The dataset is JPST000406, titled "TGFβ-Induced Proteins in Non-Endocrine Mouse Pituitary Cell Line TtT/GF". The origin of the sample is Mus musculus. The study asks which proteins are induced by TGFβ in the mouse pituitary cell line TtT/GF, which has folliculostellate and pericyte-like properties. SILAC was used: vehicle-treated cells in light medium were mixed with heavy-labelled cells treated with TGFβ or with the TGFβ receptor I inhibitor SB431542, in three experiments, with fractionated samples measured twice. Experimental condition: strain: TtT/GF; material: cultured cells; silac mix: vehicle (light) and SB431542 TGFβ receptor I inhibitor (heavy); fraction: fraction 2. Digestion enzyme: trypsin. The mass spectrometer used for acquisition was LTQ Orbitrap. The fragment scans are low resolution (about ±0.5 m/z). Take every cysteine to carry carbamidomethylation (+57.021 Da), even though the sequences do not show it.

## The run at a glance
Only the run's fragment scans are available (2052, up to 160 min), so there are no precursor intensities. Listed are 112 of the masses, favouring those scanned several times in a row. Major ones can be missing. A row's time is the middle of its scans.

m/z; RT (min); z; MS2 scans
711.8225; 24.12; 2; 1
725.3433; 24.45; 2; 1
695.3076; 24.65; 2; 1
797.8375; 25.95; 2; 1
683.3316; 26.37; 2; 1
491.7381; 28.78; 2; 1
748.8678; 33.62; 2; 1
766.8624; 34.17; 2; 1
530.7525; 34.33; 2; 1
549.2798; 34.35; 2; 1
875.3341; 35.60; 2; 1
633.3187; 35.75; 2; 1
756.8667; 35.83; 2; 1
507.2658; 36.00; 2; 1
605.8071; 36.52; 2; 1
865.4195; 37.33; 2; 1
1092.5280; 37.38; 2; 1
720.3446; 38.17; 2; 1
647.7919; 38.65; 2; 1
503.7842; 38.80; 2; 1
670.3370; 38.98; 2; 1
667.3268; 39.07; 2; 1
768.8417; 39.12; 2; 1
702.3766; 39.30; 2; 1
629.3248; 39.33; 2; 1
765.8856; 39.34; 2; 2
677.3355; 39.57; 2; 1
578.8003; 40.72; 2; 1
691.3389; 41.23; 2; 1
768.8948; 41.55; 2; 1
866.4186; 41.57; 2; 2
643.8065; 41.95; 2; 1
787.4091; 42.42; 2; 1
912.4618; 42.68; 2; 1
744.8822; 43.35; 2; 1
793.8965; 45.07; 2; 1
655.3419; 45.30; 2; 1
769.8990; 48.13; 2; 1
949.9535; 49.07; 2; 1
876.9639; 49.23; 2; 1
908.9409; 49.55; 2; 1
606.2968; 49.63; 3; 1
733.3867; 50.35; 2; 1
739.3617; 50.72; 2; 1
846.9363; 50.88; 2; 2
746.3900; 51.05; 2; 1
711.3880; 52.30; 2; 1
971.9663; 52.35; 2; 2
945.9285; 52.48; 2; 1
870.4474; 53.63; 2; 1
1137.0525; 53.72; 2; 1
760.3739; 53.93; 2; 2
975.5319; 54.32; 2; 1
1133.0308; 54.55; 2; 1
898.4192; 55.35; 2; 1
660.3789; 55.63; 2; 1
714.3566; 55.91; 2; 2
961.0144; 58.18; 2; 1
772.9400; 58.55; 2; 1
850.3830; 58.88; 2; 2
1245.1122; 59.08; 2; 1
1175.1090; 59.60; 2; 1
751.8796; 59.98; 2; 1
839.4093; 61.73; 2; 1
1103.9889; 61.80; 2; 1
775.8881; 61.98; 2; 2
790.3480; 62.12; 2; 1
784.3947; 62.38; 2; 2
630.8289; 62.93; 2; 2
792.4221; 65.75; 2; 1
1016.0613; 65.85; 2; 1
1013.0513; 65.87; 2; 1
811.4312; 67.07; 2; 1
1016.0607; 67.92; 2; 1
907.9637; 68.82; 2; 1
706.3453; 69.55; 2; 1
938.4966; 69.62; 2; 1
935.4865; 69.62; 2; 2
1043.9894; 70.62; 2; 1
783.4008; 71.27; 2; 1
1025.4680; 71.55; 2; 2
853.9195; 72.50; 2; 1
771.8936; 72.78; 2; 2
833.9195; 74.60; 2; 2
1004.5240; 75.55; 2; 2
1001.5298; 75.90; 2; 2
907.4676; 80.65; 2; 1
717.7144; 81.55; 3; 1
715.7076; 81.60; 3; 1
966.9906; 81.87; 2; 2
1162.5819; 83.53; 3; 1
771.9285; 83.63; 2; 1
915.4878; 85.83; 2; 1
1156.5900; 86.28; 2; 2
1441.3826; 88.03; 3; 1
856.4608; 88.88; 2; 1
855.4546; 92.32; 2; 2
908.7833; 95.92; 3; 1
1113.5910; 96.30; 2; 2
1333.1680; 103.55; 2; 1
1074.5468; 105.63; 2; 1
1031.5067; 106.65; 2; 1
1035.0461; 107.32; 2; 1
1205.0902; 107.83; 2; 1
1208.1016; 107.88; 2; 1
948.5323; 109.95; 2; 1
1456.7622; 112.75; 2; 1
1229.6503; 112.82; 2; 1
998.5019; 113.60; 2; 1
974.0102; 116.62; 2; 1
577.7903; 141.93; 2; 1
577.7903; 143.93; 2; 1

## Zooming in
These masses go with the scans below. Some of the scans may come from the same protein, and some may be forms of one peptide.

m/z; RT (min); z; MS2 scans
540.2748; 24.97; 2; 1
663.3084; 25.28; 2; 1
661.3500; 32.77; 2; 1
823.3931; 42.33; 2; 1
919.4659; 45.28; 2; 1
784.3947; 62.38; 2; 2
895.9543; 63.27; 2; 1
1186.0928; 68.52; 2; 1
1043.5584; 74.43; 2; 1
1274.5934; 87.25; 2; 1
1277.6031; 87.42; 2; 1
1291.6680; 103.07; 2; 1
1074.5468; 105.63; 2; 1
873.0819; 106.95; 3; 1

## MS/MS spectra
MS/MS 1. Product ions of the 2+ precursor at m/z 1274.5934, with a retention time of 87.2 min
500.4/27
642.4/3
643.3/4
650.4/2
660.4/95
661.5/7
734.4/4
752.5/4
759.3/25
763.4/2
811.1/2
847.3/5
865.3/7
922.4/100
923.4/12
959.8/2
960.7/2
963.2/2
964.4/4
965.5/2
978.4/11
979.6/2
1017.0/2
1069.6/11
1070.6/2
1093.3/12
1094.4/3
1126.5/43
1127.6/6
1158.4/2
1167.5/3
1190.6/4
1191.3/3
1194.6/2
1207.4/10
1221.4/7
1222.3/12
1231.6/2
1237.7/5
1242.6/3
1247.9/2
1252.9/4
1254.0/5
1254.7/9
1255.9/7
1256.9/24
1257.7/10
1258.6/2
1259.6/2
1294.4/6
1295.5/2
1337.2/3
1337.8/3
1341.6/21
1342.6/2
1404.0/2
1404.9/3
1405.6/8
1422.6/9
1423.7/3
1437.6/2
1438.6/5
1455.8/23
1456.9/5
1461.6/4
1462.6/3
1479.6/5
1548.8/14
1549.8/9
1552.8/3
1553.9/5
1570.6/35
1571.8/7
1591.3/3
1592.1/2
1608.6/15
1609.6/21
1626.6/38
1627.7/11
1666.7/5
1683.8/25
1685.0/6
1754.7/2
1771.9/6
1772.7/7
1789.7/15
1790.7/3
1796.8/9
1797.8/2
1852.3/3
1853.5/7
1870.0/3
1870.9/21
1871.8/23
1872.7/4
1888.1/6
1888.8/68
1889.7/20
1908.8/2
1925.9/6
Peptide: SQMIYEIIDNSQGFYVCPVER
Confidence in the match: confident
Source protein: Phosphoserine aminotransferase (Psat1, Q99K85)
Interpreted peaks:
y4: 500.4
y5: 660.4
y6: 759.3
y7: 922.4
y8: 1069.6
y9: 1126.5
y10: 1254.7
y11: 1341.6
y12: 1455.8
y13: 1570.6
y14: 1683.8
y15: 1796.8
y16: 1925.9
b6: 752.5
b7: 865.3
b8: 978.4
b10: 1207.4
b11: 1294.4
b12: 1422.6
b13: 1479.6
b14: 1626.6
b15: 1789.7
b16: 1888.8
y5-17: 643.3
y12-18: 1437.6
y12-17: 1438.6
y13-18: 1552.8
y14-17: 1666.7
y16-17: 1908.8
y20-18^2: 1222.3
b6-18: 734.4
b7-18: 847.3
b10-17: 1190.6
b12-17: 1405.6
b13-18: 1461.6
b14-18: 1608.6
b14-17: 1609.6
b15-18: 1771.9
b15-17: 1772.7
b16-18: 1870.9
y5 isotope: 661.5
y7 isotope: 923.4
y8 isotope: 1070.6
y9 isotope: 1127.6
y10 isotope: 1255.9
b11 isotope: 1295.5
y11 isotope: 1342.6
b12 isotope: 1423.7
y12 isotope: 1456.9
y13 isotope: 1571.8
b14 isotope: 1627.7
y14 isotope: 1685.0
b15 isotope: 1790.7
y15 isotope: 1797.8
b16 isotope: 1889.7

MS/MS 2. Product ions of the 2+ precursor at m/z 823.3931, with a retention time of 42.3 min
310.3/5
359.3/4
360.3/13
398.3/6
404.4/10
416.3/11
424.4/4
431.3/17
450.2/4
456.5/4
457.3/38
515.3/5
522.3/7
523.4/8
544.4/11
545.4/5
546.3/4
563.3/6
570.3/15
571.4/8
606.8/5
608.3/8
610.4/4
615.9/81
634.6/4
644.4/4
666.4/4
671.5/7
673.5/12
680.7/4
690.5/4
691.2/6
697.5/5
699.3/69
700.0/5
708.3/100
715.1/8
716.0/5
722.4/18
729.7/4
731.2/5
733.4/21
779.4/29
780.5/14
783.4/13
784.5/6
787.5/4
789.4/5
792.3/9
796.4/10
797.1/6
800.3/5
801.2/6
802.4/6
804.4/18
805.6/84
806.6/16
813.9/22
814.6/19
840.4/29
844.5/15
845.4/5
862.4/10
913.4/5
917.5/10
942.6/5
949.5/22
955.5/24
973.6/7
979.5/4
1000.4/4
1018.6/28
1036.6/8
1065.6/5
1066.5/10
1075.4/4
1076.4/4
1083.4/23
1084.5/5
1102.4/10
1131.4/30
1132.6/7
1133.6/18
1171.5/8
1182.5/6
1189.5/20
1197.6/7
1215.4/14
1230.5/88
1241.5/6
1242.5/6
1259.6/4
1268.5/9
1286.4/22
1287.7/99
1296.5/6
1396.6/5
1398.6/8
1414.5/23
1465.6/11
Peptide: TEQGPPSSEYIFER(+6)
Confidence in the match: confident
Source protein: Ornithine aminotransferase, mitochondrial (Oat, P29758)
Interpreted peaks:
y2: 310.3
y3: 457.3
y4: 570.3
y5: 733.4
y6: 862.4
y7: 949.5
y8: 1036.6
y9: 1133.6
y10: 1230.5
y10^2: 615.9
y11: 1287.7
y11^2: 644.4
y12^2: 708.3
b3: 359.3
b4: 416.3
b6: 610.4
b9: 913.4
b10: 1076.4
b11: 1189.5
b13: 1465.6
y6-18: 844.5
y8-18: 1018.6
y12-18^2: 699.3
b11-18: 1171.5
parent-18^2: 814.6

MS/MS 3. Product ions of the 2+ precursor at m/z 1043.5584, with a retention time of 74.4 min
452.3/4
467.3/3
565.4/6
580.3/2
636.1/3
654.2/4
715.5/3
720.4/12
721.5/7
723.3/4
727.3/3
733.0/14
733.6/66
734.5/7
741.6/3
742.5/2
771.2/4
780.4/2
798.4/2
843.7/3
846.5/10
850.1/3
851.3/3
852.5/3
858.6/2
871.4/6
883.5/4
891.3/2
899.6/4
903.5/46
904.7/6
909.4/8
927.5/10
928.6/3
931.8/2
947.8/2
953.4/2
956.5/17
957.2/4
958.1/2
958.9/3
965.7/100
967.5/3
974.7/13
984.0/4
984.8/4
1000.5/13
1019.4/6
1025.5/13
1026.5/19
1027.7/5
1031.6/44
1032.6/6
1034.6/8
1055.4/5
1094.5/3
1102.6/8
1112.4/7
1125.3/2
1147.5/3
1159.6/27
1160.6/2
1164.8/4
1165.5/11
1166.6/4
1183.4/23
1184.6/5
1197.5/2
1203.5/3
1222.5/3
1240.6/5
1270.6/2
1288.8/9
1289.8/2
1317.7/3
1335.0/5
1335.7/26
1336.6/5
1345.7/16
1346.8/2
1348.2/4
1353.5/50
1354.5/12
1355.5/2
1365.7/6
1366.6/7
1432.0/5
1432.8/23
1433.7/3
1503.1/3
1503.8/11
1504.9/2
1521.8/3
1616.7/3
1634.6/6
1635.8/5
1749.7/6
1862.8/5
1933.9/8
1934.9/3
Peptide: GVPESLASGEGAGAGLPALDLAK(+6)
Confidence in the match: confident
Source protein: Putative hydrolase DDAH2 (Ddah2, Q99LD8)
Interpreted peaks:
y7: 733.6
y8: 846.5
y9: 903.5
y10: 974.7
y11: 1031.6
y12: 1102.6
y13: 1159.6
y14: 1288.8
y15: 1345.7
y16: 1432.8
y17: 1503.8
y21^2: 965.7
b7: 654.2
b9: 798.4
b10: 927.5
b12: 1055.4
b13: 1112.4
b14: 1183.4
b15: 1240.6
b16: 1353.5
b18: 1521.8
b20: 1749.7
b21: 1862.8
b22: 1933.9
y7-18: 715.5
y14-18: 1270.6
b8-18: 723.3
b9-18: 780.4
b10-18: 909.4
b13-18: 1094.5
b14-18: 1165.5
b15-18: 1222.5
b16-18: 1335.7
a10: 899.6
y7 isotope: 734.5
y9 isotope: 904.7
b10 isotope: 928.6
y11 isotope: 1032.6
y13 isotope: 1160.6
b14-18 isotope: 1166.6
b14 isotope: 1184.6
y14 isotope: 1289.8
b16-18 isotope: 1336.6
y15 isotope: 1346.8
b16 isotope: 1354.5
y16 isotope: 1433.7
y17 isotope: 1504.9
b22 isotope: 1934.9

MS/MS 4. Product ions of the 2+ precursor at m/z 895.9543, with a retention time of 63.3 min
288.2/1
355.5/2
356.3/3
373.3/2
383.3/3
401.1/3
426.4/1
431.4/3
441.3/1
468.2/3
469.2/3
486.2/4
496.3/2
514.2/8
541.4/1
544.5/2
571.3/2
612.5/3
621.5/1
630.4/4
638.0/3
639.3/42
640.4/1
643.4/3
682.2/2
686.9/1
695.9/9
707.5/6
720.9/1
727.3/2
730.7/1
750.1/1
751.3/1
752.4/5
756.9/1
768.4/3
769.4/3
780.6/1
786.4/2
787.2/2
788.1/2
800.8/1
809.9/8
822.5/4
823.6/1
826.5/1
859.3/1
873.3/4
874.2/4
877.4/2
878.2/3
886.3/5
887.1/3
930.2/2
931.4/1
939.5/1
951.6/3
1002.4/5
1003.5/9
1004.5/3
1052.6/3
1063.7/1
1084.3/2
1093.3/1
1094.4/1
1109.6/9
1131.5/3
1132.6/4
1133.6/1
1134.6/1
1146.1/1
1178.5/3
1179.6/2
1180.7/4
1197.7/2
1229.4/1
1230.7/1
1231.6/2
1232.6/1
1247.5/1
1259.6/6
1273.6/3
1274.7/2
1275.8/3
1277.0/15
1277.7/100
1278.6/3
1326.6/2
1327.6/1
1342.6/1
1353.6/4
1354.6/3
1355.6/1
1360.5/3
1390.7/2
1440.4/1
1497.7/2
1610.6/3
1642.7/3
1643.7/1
Peptide: GDDLLPAGTEDYIHIR(+6)
Confidence in the match: confident
Source protein: Eukaryotic translation initiation factor 1b (Eif1b, Q9CXU9) (or a close relative)
Interpreted peaks:
y3: 431.4
y5: 707.5
y8: 1052.6
y9: 1109.6
y10: 1180.7
y11: 1277.7
y11^2: 639.3
y12: 1390.7
y12^2: 695.9
y13^2: 752.4
y14^2: 809.9
b4: 401.1
b5: 514.2
b13: 1360.5
y11-18: 1259.6
b4-18: 383.3
b5-18: 496.3
a5: 486.2
y11 isotope: 1278.6

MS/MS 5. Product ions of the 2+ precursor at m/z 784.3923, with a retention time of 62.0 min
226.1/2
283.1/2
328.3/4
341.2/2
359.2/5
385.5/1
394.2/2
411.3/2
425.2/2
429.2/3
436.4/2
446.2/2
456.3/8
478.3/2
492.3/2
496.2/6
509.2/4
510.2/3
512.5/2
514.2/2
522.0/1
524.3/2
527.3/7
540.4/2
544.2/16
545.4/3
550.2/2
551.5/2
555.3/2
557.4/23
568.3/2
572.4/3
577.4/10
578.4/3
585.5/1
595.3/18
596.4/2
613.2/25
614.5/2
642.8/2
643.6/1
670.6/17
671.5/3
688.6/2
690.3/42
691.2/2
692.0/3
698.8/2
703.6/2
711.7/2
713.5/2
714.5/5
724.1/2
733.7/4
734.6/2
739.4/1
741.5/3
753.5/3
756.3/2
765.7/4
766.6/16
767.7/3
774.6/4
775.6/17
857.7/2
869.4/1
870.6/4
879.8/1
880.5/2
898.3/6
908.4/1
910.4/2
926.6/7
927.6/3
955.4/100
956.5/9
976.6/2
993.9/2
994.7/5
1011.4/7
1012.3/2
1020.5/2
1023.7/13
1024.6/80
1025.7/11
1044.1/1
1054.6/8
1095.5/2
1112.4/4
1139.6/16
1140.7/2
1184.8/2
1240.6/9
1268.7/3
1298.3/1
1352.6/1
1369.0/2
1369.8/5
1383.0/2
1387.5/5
Peptide: GQNEDPGSLLTQFR(+6)
Confidence in the match: confident
Source protein: Amino acid transporter heavy chain SLC3A2 (Slc3a2, P10852)
Interpreted peaks:
y2: 328.3
y3: 456.3
y4: 557.4
y5: 670.6
y7: 870.6
y9: 1024.6
y10: 1139.6
y11: 1268.7
y12^2: 692.0
b4: 429.2
b5: 544.2
b9: 898.3
b10: 1011.4
b11: 1112.4
b12: 1240.6
y6-17: 766.6
y8-17: 910.4
b5-17: 527.3
a6: 613.2
parent-18^2: 775.6
y5 isotope: 671.5
y6-17 isotope: 767.7
b10 isotope: 1012.3
y9 isotope: 1025.7
y10 isotope: 1140.7

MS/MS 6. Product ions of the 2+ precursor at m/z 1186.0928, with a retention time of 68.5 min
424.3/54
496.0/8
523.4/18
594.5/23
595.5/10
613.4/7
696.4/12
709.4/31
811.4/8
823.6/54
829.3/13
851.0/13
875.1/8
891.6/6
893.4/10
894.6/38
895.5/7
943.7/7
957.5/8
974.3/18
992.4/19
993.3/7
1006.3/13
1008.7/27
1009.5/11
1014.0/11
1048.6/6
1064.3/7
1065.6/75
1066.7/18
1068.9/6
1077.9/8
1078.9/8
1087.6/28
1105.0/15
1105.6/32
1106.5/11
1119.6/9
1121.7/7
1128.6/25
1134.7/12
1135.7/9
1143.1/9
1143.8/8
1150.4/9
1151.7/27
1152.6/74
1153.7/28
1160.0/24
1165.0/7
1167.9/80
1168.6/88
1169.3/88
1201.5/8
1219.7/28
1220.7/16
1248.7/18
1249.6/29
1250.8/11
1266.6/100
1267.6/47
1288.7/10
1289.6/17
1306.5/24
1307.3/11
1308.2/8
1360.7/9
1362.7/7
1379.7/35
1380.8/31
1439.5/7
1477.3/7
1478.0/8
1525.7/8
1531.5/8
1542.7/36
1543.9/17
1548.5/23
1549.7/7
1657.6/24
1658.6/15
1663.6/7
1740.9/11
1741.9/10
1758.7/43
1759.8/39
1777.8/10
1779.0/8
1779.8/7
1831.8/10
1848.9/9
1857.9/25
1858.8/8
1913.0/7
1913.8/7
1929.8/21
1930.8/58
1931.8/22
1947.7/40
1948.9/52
Peptide: LTEAVVTDYLNSGNANDAVSGVR(+6)
Confidence in the match: confident
Source protein: Eukaryotic translation initiation factor 4 gamma 2 (Eif4g2, Q62448)
Interpreted peaks:
y4: 424.3
y5: 523.4
y6: 594.5
y7: 709.4
y8: 823.6
y9: 894.6
y10: 1008.7
y11: 1065.6
y12: 1152.6
y13: 1266.6
y14: 1379.7
y15: 1542.7
y16: 1657.6
y17: 1758.7
y18: 1857.9
y21^2: 1078.9
b6: 613.4
b9: 992.4
b10: 1105.6
b11: 1219.7
b12: 1306.5
b17: 1777.8
b18: 1848.9
b19: 1947.7
y11-17: 1048.6
y12-18: 1134.7
y13-17: 1249.6
y14-17: 1362.7
y15-17: 1525.7
b7-18: 696.4
b8-18: 811.4
b9-18: 974.3
b10-18: 1087.6
b11-18: 1201.5
b12-18: 1288.7
b12-17: 1289.6
b15-17: 1531.5
b18-17: 1831.8
b19-18: 1929.8
b8 or y16^2: 829.3
y6 isotope: 595.5
y9 isotope: 895.5
b9 isotope: 993.3
y10 isotope: 1009.5
y11 isotope: 1066.7
b10 isotope: 1106.5
y12-18 isotope: 1135.7
y12 isotope: 1153.7
b11 isotope: 1220.7
y13 isotope: 1267.6
y14 isotope: 1380.8
y15 isotope: 1543.9
y16 isotope: 1658.6
y17 isotope: 1759.8
b17 isotope: 1779.0
y18 isotope: 1858.8
b19 isotope: 1948.9

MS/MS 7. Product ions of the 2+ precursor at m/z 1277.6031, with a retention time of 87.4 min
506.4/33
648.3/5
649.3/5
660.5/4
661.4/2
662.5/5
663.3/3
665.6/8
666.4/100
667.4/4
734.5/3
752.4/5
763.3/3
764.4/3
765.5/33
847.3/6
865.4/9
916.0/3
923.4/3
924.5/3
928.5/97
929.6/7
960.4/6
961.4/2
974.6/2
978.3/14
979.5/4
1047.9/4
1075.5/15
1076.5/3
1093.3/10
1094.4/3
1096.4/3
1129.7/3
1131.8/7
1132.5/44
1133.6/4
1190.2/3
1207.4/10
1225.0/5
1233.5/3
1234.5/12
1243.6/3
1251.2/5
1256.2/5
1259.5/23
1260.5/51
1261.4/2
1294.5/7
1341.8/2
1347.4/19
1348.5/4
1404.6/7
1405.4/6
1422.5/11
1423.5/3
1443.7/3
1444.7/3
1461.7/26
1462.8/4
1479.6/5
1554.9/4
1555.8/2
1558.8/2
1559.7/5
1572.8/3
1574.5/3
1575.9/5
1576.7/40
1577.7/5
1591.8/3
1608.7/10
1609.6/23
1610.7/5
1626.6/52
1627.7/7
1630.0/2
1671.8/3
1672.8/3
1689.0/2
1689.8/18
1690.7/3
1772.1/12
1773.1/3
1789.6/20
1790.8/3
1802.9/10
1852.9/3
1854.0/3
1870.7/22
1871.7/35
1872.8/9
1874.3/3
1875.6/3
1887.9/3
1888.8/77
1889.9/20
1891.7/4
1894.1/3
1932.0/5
Against scan 1, the neutral mass is about 6.02 Da heavier. Shared peaks include that scan's b8, b10, b11, b12, b13, b14, b15 and b16. Shifted by that mass: that scan's y4 to 506.4, y5 to 666.4, y6 to 765.5, y7 to 928.5, y8 to 1075.5.
Peptide: SQMIYEIIDNSQGFYVCPVER(+6)
Confidence in the match: confident
Source protein: Phosphoserine aminotransferase (Psat1, Q99K85)
Interpreted peaks:
y4: 506.4
y5: 666.4
y6: 765.5
y7: 928.5
y8: 1075.5
y9: 1132.5
y10: 1260.5
y11: 1347.4
y12: 1461.7
y13: 1576.7
y14: 1689.8
y15: 1802.9
y16: 1932.0
y20^2: 1234.5
b6: 752.4
b7: 865.4
b8: 978.3
b9: 1093.3
b10: 1207.4
b11: 1294.5
b12: 1422.5
b13: 1479.6
b14: 1626.6
b15: 1789.6
b16: 1888.8
y5-18: 648.3
y10-17: 1243.6
y12-18: 1443.7
y13-18: 1558.8
y13-17: 1559.7
y14-18: 1671.8
b7-18: 847.3
b8-18: 960.4
b12-18: 1404.6
b14-18: 1608.7
b14-17: 1609.6
b16-18: 1870.7
b16-17: 1871.7
y5 isotope: 667.4
y7 isotope: 929.6
b8 isotope: 979.5
b9 isotope: 1094.4
y9 isotope: 1133.6
y10 isotope: 1261.4
y11 isotope: 1348.5
b12-18 isotope: 1405.4
b12 isotope: 1423.5
y12 isotope: 1462.8
y13 isotope: 1577.7
b14-17 isotope: 1610.7
b14 isotope: 1627.7
y14 isotope: 1690.7
b15 isotope: 1790.8
b16-17 isotope: 1872.8
b16 isotope: 1889.9

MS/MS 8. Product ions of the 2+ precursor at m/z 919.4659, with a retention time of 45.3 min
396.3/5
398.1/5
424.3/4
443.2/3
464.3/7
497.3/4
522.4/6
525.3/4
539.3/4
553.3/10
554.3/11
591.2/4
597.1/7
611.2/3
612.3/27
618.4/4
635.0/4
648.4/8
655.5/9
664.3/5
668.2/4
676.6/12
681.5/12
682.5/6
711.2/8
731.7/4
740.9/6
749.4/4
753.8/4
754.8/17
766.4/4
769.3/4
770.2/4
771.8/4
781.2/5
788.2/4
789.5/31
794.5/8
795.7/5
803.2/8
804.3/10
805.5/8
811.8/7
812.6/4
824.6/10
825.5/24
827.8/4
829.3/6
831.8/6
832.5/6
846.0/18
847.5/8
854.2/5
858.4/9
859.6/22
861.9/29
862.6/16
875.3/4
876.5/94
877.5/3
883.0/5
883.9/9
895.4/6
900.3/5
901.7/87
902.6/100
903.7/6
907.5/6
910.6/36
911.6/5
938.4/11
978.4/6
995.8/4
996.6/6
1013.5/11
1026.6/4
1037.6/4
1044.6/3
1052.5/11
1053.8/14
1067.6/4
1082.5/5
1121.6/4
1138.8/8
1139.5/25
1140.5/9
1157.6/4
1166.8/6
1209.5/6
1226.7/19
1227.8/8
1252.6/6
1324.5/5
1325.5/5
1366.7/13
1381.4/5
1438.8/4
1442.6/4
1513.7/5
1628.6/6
Peptide: TIEQNLSNINVSEADGK(+6)
Confidence in the match: confident
Source protein: Condensin complex subunit 2 (Ncaph, Q8C156)
Interpreted peaks:
y4: 396.3
y5: 525.3
y6: 612.3
y7: 711.2
y8: 825.5
y9: 938.4
y10: 1052.5
y11: 1139.5
y12: 1252.6
y13: 1366.7
b9: 1013.5
b11: 1226.7
b13: 1442.6
b14: 1513.7
y11-18: 1121.6
b6-18: 681.5
b7-17: 769.3
b9-17: 996.6
parent-18^2: 910.6
b6-18 isotope: 682.5
y11 isotope: 1140.5
b11 isotope: 1227.8

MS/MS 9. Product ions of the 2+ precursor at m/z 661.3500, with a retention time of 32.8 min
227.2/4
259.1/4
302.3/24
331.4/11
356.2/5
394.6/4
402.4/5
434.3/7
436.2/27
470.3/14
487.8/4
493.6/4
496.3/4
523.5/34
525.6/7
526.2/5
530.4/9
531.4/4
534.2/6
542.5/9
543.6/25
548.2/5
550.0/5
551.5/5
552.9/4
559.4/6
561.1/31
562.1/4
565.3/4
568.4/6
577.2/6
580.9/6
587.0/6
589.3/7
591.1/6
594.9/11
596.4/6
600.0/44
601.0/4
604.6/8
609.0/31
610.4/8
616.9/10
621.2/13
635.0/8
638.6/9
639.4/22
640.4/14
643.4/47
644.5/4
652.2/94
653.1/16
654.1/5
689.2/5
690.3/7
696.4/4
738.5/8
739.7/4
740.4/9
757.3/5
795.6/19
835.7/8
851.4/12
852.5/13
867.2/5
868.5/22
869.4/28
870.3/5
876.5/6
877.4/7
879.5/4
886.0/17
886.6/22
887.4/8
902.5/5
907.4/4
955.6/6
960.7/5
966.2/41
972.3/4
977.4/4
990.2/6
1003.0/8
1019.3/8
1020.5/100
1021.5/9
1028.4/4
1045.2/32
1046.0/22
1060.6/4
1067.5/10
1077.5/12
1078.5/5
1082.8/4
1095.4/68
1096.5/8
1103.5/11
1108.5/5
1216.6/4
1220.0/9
Peptide: IIENGETEK(+6)PVS
Confidence in the match: confident
Source protein: Oligoribonuclease, mitochondrial (Rexo2, Q9D8S4)
Interpreted peaks:
y3: 302.3
y4: 436.2
y5: 565.3
y7: 795.6
y8: 852.5
y9: 966.2
y10: 1095.4
b2: 227.2
b3: 356.2
b4: 470.3
b7: 757.3
b8: 886.6
b9: 1020.5
b11: 1216.6
b11^2: 609.0
y10-18: 1077.5
b6-17: 639.4
b7-17: 740.4
b8-18: 868.5
b8-17: 869.4
parent-18^2: 652.2
b8-17 isotope: 870.3
b8 isotope: 887.4
b9 isotope: 1021.5
y10 isotope: 1096.5

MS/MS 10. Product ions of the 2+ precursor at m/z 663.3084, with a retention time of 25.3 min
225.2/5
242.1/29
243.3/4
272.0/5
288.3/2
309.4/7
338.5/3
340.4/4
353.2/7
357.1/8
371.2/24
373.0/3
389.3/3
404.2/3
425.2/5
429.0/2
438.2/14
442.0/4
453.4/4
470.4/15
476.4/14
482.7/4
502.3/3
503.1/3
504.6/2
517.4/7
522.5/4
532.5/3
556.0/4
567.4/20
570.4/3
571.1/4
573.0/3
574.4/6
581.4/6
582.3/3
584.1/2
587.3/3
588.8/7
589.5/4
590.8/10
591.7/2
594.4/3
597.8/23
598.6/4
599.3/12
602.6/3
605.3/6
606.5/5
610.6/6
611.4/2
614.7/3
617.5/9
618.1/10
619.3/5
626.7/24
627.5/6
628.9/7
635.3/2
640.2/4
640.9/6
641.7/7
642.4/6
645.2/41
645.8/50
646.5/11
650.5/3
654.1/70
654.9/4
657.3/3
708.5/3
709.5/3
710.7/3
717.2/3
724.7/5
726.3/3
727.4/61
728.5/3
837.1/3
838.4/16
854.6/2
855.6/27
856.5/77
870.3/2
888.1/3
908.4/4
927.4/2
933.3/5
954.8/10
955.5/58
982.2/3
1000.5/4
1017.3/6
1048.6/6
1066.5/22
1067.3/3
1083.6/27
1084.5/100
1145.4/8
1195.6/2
Peptide: LQEVECEEQR(+6)
Confidence in the match: confident
Source protein: Sorting nexin-1 (Snx1, Q9WV80)
Interpreted peaks:
y2: 309.4
y3: 438.2
y4: 567.4
y5: 727.4
y6: 856.5
y7: 955.5
y8: 1084.5
b2: 242.1
b3: 371.2
b4: 470.4
b5: 599.3
b8: 1017.3
b9: 1145.4
y6-18: 838.4
y8-18: 1066.5
y9-17: 1195.6
y9-18^2: 597.8
b2-17: 225.2
b3-18: 353.2
b4-17: 453.4
b5-18: 581.4
b8-17: 1000.5
parent-18^2: 654.1
y5 isotope: 728.5
y8-18 isotope: 1067.3

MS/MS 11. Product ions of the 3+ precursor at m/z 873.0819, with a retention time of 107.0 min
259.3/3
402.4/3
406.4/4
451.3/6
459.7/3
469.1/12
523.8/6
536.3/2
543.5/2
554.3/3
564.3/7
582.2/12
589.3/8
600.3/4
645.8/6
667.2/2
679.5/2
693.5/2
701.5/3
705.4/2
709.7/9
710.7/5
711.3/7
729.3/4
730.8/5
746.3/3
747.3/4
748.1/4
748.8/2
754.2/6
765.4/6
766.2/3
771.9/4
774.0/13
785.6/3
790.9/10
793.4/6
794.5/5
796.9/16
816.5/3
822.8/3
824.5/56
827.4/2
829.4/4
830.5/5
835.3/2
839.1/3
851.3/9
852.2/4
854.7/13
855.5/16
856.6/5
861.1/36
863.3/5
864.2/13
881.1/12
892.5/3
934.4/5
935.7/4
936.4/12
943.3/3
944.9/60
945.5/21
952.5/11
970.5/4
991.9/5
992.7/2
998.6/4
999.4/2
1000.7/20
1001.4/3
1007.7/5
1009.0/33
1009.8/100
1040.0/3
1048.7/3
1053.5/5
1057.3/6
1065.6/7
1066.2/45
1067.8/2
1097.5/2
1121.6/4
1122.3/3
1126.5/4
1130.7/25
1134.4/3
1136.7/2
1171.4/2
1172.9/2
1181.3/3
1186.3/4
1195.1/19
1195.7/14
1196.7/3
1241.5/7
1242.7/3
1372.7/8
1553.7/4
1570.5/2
Peptide: EVEELEQLTQQLMQDMEHPQR(+6)
Confidence in the match: confident
Source protein: Zyxin (Zyx, Q62523)
Interpreted peaks:
y10^2: 645.8
y11^2: 709.7
y12^2: 774.0
y13^2: 824.5
y14^2: 881.1
y15^2: 944.9
y16^2: 1009.8
y17^2: 1066.2
y18^2: 1130.7
y19^2: 1195.1
b6: 729.3
b8: 970.5
y16-18^2: 1000.7
b4-18: 469.1
b5-18: 582.2
b8-18: 952.5
b9-18: 1053.5
y15-17^2 or y15-18^2: 936.4

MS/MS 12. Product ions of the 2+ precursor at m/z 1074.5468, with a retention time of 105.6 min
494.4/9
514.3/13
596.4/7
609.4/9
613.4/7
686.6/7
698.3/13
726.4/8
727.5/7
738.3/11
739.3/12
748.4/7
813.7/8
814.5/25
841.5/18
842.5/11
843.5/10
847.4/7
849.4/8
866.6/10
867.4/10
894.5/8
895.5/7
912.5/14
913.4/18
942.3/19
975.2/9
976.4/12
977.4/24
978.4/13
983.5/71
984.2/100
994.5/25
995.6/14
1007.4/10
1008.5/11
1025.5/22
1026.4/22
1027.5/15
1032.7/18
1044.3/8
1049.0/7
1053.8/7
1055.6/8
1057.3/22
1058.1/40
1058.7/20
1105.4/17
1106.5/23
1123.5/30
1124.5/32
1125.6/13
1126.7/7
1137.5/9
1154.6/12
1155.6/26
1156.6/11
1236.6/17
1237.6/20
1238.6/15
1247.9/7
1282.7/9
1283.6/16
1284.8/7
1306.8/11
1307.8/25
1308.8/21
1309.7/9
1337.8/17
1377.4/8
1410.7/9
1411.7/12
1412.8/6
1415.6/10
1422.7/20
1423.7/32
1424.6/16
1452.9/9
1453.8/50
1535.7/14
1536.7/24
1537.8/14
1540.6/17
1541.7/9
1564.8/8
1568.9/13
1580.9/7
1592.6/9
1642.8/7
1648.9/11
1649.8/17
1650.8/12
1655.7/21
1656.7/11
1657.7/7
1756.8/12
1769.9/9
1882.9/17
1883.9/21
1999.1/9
Peptide: TPMGIILDALEQQEDNINK(+6)
Confidence in the match: confident
Source protein: PRA1 family protein 3 (Arl6ip5, Q8R5J9)
Interpreted peaks:
y5: 609.4
y6: 738.3
y8: 994.5
y9: 1123.5
y10: 1236.6
y12: 1422.7
y13: 1535.7
y14: 1648.9
b6: 613.4
b7: 726.4
b8: 841.5
b9: 912.5
b10: 1025.5
b11: 1154.6
b12: 1282.7
b13: 1410.7
y7-17: 849.4
y8-17: 977.4
y9-17: 1106.5
b9-18: 894.5
a7: 698.3
b8 isotope: 842.5
y8-17 isotope: 978.4
y8 isotope: 995.6

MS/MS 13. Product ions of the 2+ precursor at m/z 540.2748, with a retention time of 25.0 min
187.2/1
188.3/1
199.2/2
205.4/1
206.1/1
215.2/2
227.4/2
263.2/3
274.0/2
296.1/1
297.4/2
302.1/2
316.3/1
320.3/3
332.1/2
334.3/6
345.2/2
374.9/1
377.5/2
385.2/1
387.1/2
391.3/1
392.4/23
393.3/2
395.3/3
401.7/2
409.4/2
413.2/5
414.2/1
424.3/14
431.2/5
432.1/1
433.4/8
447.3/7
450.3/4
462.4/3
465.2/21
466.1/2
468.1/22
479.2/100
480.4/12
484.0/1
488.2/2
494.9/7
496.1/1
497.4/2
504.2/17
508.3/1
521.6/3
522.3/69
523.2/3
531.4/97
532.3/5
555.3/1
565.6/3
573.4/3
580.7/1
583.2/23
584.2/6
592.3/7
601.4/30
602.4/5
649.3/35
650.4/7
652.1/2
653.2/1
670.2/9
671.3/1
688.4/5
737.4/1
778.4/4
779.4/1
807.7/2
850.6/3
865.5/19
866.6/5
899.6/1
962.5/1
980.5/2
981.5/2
Peptide: VDSEGISPNR(+6)
Confidence in the match: confident
Source protein: Peroxisomal multifunctional enzyme type 2 (Hsd17b4, P51660)
Interpreted peaks:
y3: 392.4
y4: 479.2
y5: 592.3
y6: 649.3
y7: 778.4
y8: 865.5
y8^2: 433.4
b3: 302.1
b4: 431.2
b6: 601.4
b7: 688.4
y4-17: 462.4
y8-18^2: 424.3
b4-18: 413.2
b6-18: 583.2
b7-18: 670.2
a6: 573.4
parent-18^2: 531.4
y3 isotope: 393.3
b4-18 isotope: 414.2
b4 isotope: 432.1
b6-18 isotope: 584.2
b6 isotope: 602.4
y6 isotope: 650.4
b7-18 isotope: 671.3
y7 isotope: 779.4
y8 isotope: 866.6

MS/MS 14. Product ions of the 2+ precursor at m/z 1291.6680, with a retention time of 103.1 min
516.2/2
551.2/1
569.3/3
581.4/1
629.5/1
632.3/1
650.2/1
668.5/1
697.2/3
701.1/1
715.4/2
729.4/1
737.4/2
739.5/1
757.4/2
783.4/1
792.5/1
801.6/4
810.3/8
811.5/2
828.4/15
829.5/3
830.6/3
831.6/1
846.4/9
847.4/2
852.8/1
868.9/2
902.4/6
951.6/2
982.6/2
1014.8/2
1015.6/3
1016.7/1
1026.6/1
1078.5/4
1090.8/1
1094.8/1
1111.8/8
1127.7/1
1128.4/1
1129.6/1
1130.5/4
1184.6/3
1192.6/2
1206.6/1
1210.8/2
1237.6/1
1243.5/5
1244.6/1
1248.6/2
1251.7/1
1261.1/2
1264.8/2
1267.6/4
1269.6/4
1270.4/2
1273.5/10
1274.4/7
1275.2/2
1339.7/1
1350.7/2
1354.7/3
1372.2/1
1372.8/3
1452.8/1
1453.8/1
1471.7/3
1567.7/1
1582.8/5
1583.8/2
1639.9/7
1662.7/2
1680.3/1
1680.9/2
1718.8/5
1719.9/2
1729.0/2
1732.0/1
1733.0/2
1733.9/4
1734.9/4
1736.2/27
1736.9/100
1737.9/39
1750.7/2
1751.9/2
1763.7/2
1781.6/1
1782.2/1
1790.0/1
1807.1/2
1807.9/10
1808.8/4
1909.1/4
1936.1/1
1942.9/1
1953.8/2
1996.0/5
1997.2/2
Peptide: LTLVCSTAPGPLELDLTGDLESFK(+6)
Confidence in the match: confident
Source protein: Rho GDP-dissociation inhibitor 1 (Arhgdia, Q99PT1)
Interpreted peaks:
y7: 801.6
y8: 902.4
y9: 1015.6
y10: 1130.5
y11: 1243.5
y12: 1372.8
y14: 1582.8
y15: 1639.9
y16: 1736.9
y17: 1807.9
y18: 1909.1
y19: 1996.0
y20^2: 1078.5
y22^2: 1184.6
b8: 846.4
b12: 1210.8
b16: 1680.9
y12-18: 1354.7
y16-18: 1718.8
b5-18: 569.3
b7-18: 757.4
b8-18: 828.4
b10-18: 982.6
b12-18: 1192.6
b8-18 isotope: 829.5
b8 isotope: 847.4
y9 isotope: 1016.7
y11 isotope: 1244.6
y14 isotope: 1583.8
y16 isotope: 1737.9
y17 isotope: 1808.8
y19 isotope: 1997.2

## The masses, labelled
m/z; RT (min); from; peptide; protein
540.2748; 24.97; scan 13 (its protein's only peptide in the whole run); VDSEGISPNR(+6); Hsd17b4 (rests on one peptide)
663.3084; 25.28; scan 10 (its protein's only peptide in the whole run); LQEVECEEQR(+6); Snx1 (rests on one peptide)
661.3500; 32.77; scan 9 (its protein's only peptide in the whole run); IIENGETEK(+6)PVS; Rexo2 (rests on one peptide)
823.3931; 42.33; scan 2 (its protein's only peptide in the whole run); TEQGPPSSEYIFER(+6); Oat (rests on one peptide)
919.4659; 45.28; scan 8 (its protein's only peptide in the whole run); TIEQNLSNINVSEADGK(+6); Ncaph (rests on one peptide)
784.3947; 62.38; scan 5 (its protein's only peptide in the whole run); GQNEDPGSLLTQFR(+6); Slc3a2 (rests on one peptide)
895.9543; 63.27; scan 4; GDDLLPAGTEDYIHIR(+6); Eif1b (or a close relative)
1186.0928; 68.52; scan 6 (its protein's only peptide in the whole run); LTEAVVTDYLNSGNANDAVSGVR(+6); Eif4g2 (rests on one peptide)
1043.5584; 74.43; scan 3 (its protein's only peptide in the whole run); GVPESLASGEGAGAGLPALDLAK(+6); Ddah2 (rests on one peptide)
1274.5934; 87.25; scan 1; SQMIYEIIDNSQGFYVCPVER; Psat1
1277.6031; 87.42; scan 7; SQMIYEIIDNSQGFYVCPVER(+6); Psat1
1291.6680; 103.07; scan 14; LTLVCSTAPGPLELDLTGDLESFK(+6); Arhgdia
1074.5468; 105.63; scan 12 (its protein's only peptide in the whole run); TPMGIILDALEQQEDNINK(+6); Arl6ip5 (rests on one peptide)
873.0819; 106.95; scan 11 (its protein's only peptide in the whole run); EVEELEQLTQQLMQDMEHPQR(+6); Zyx (rests on one peptide)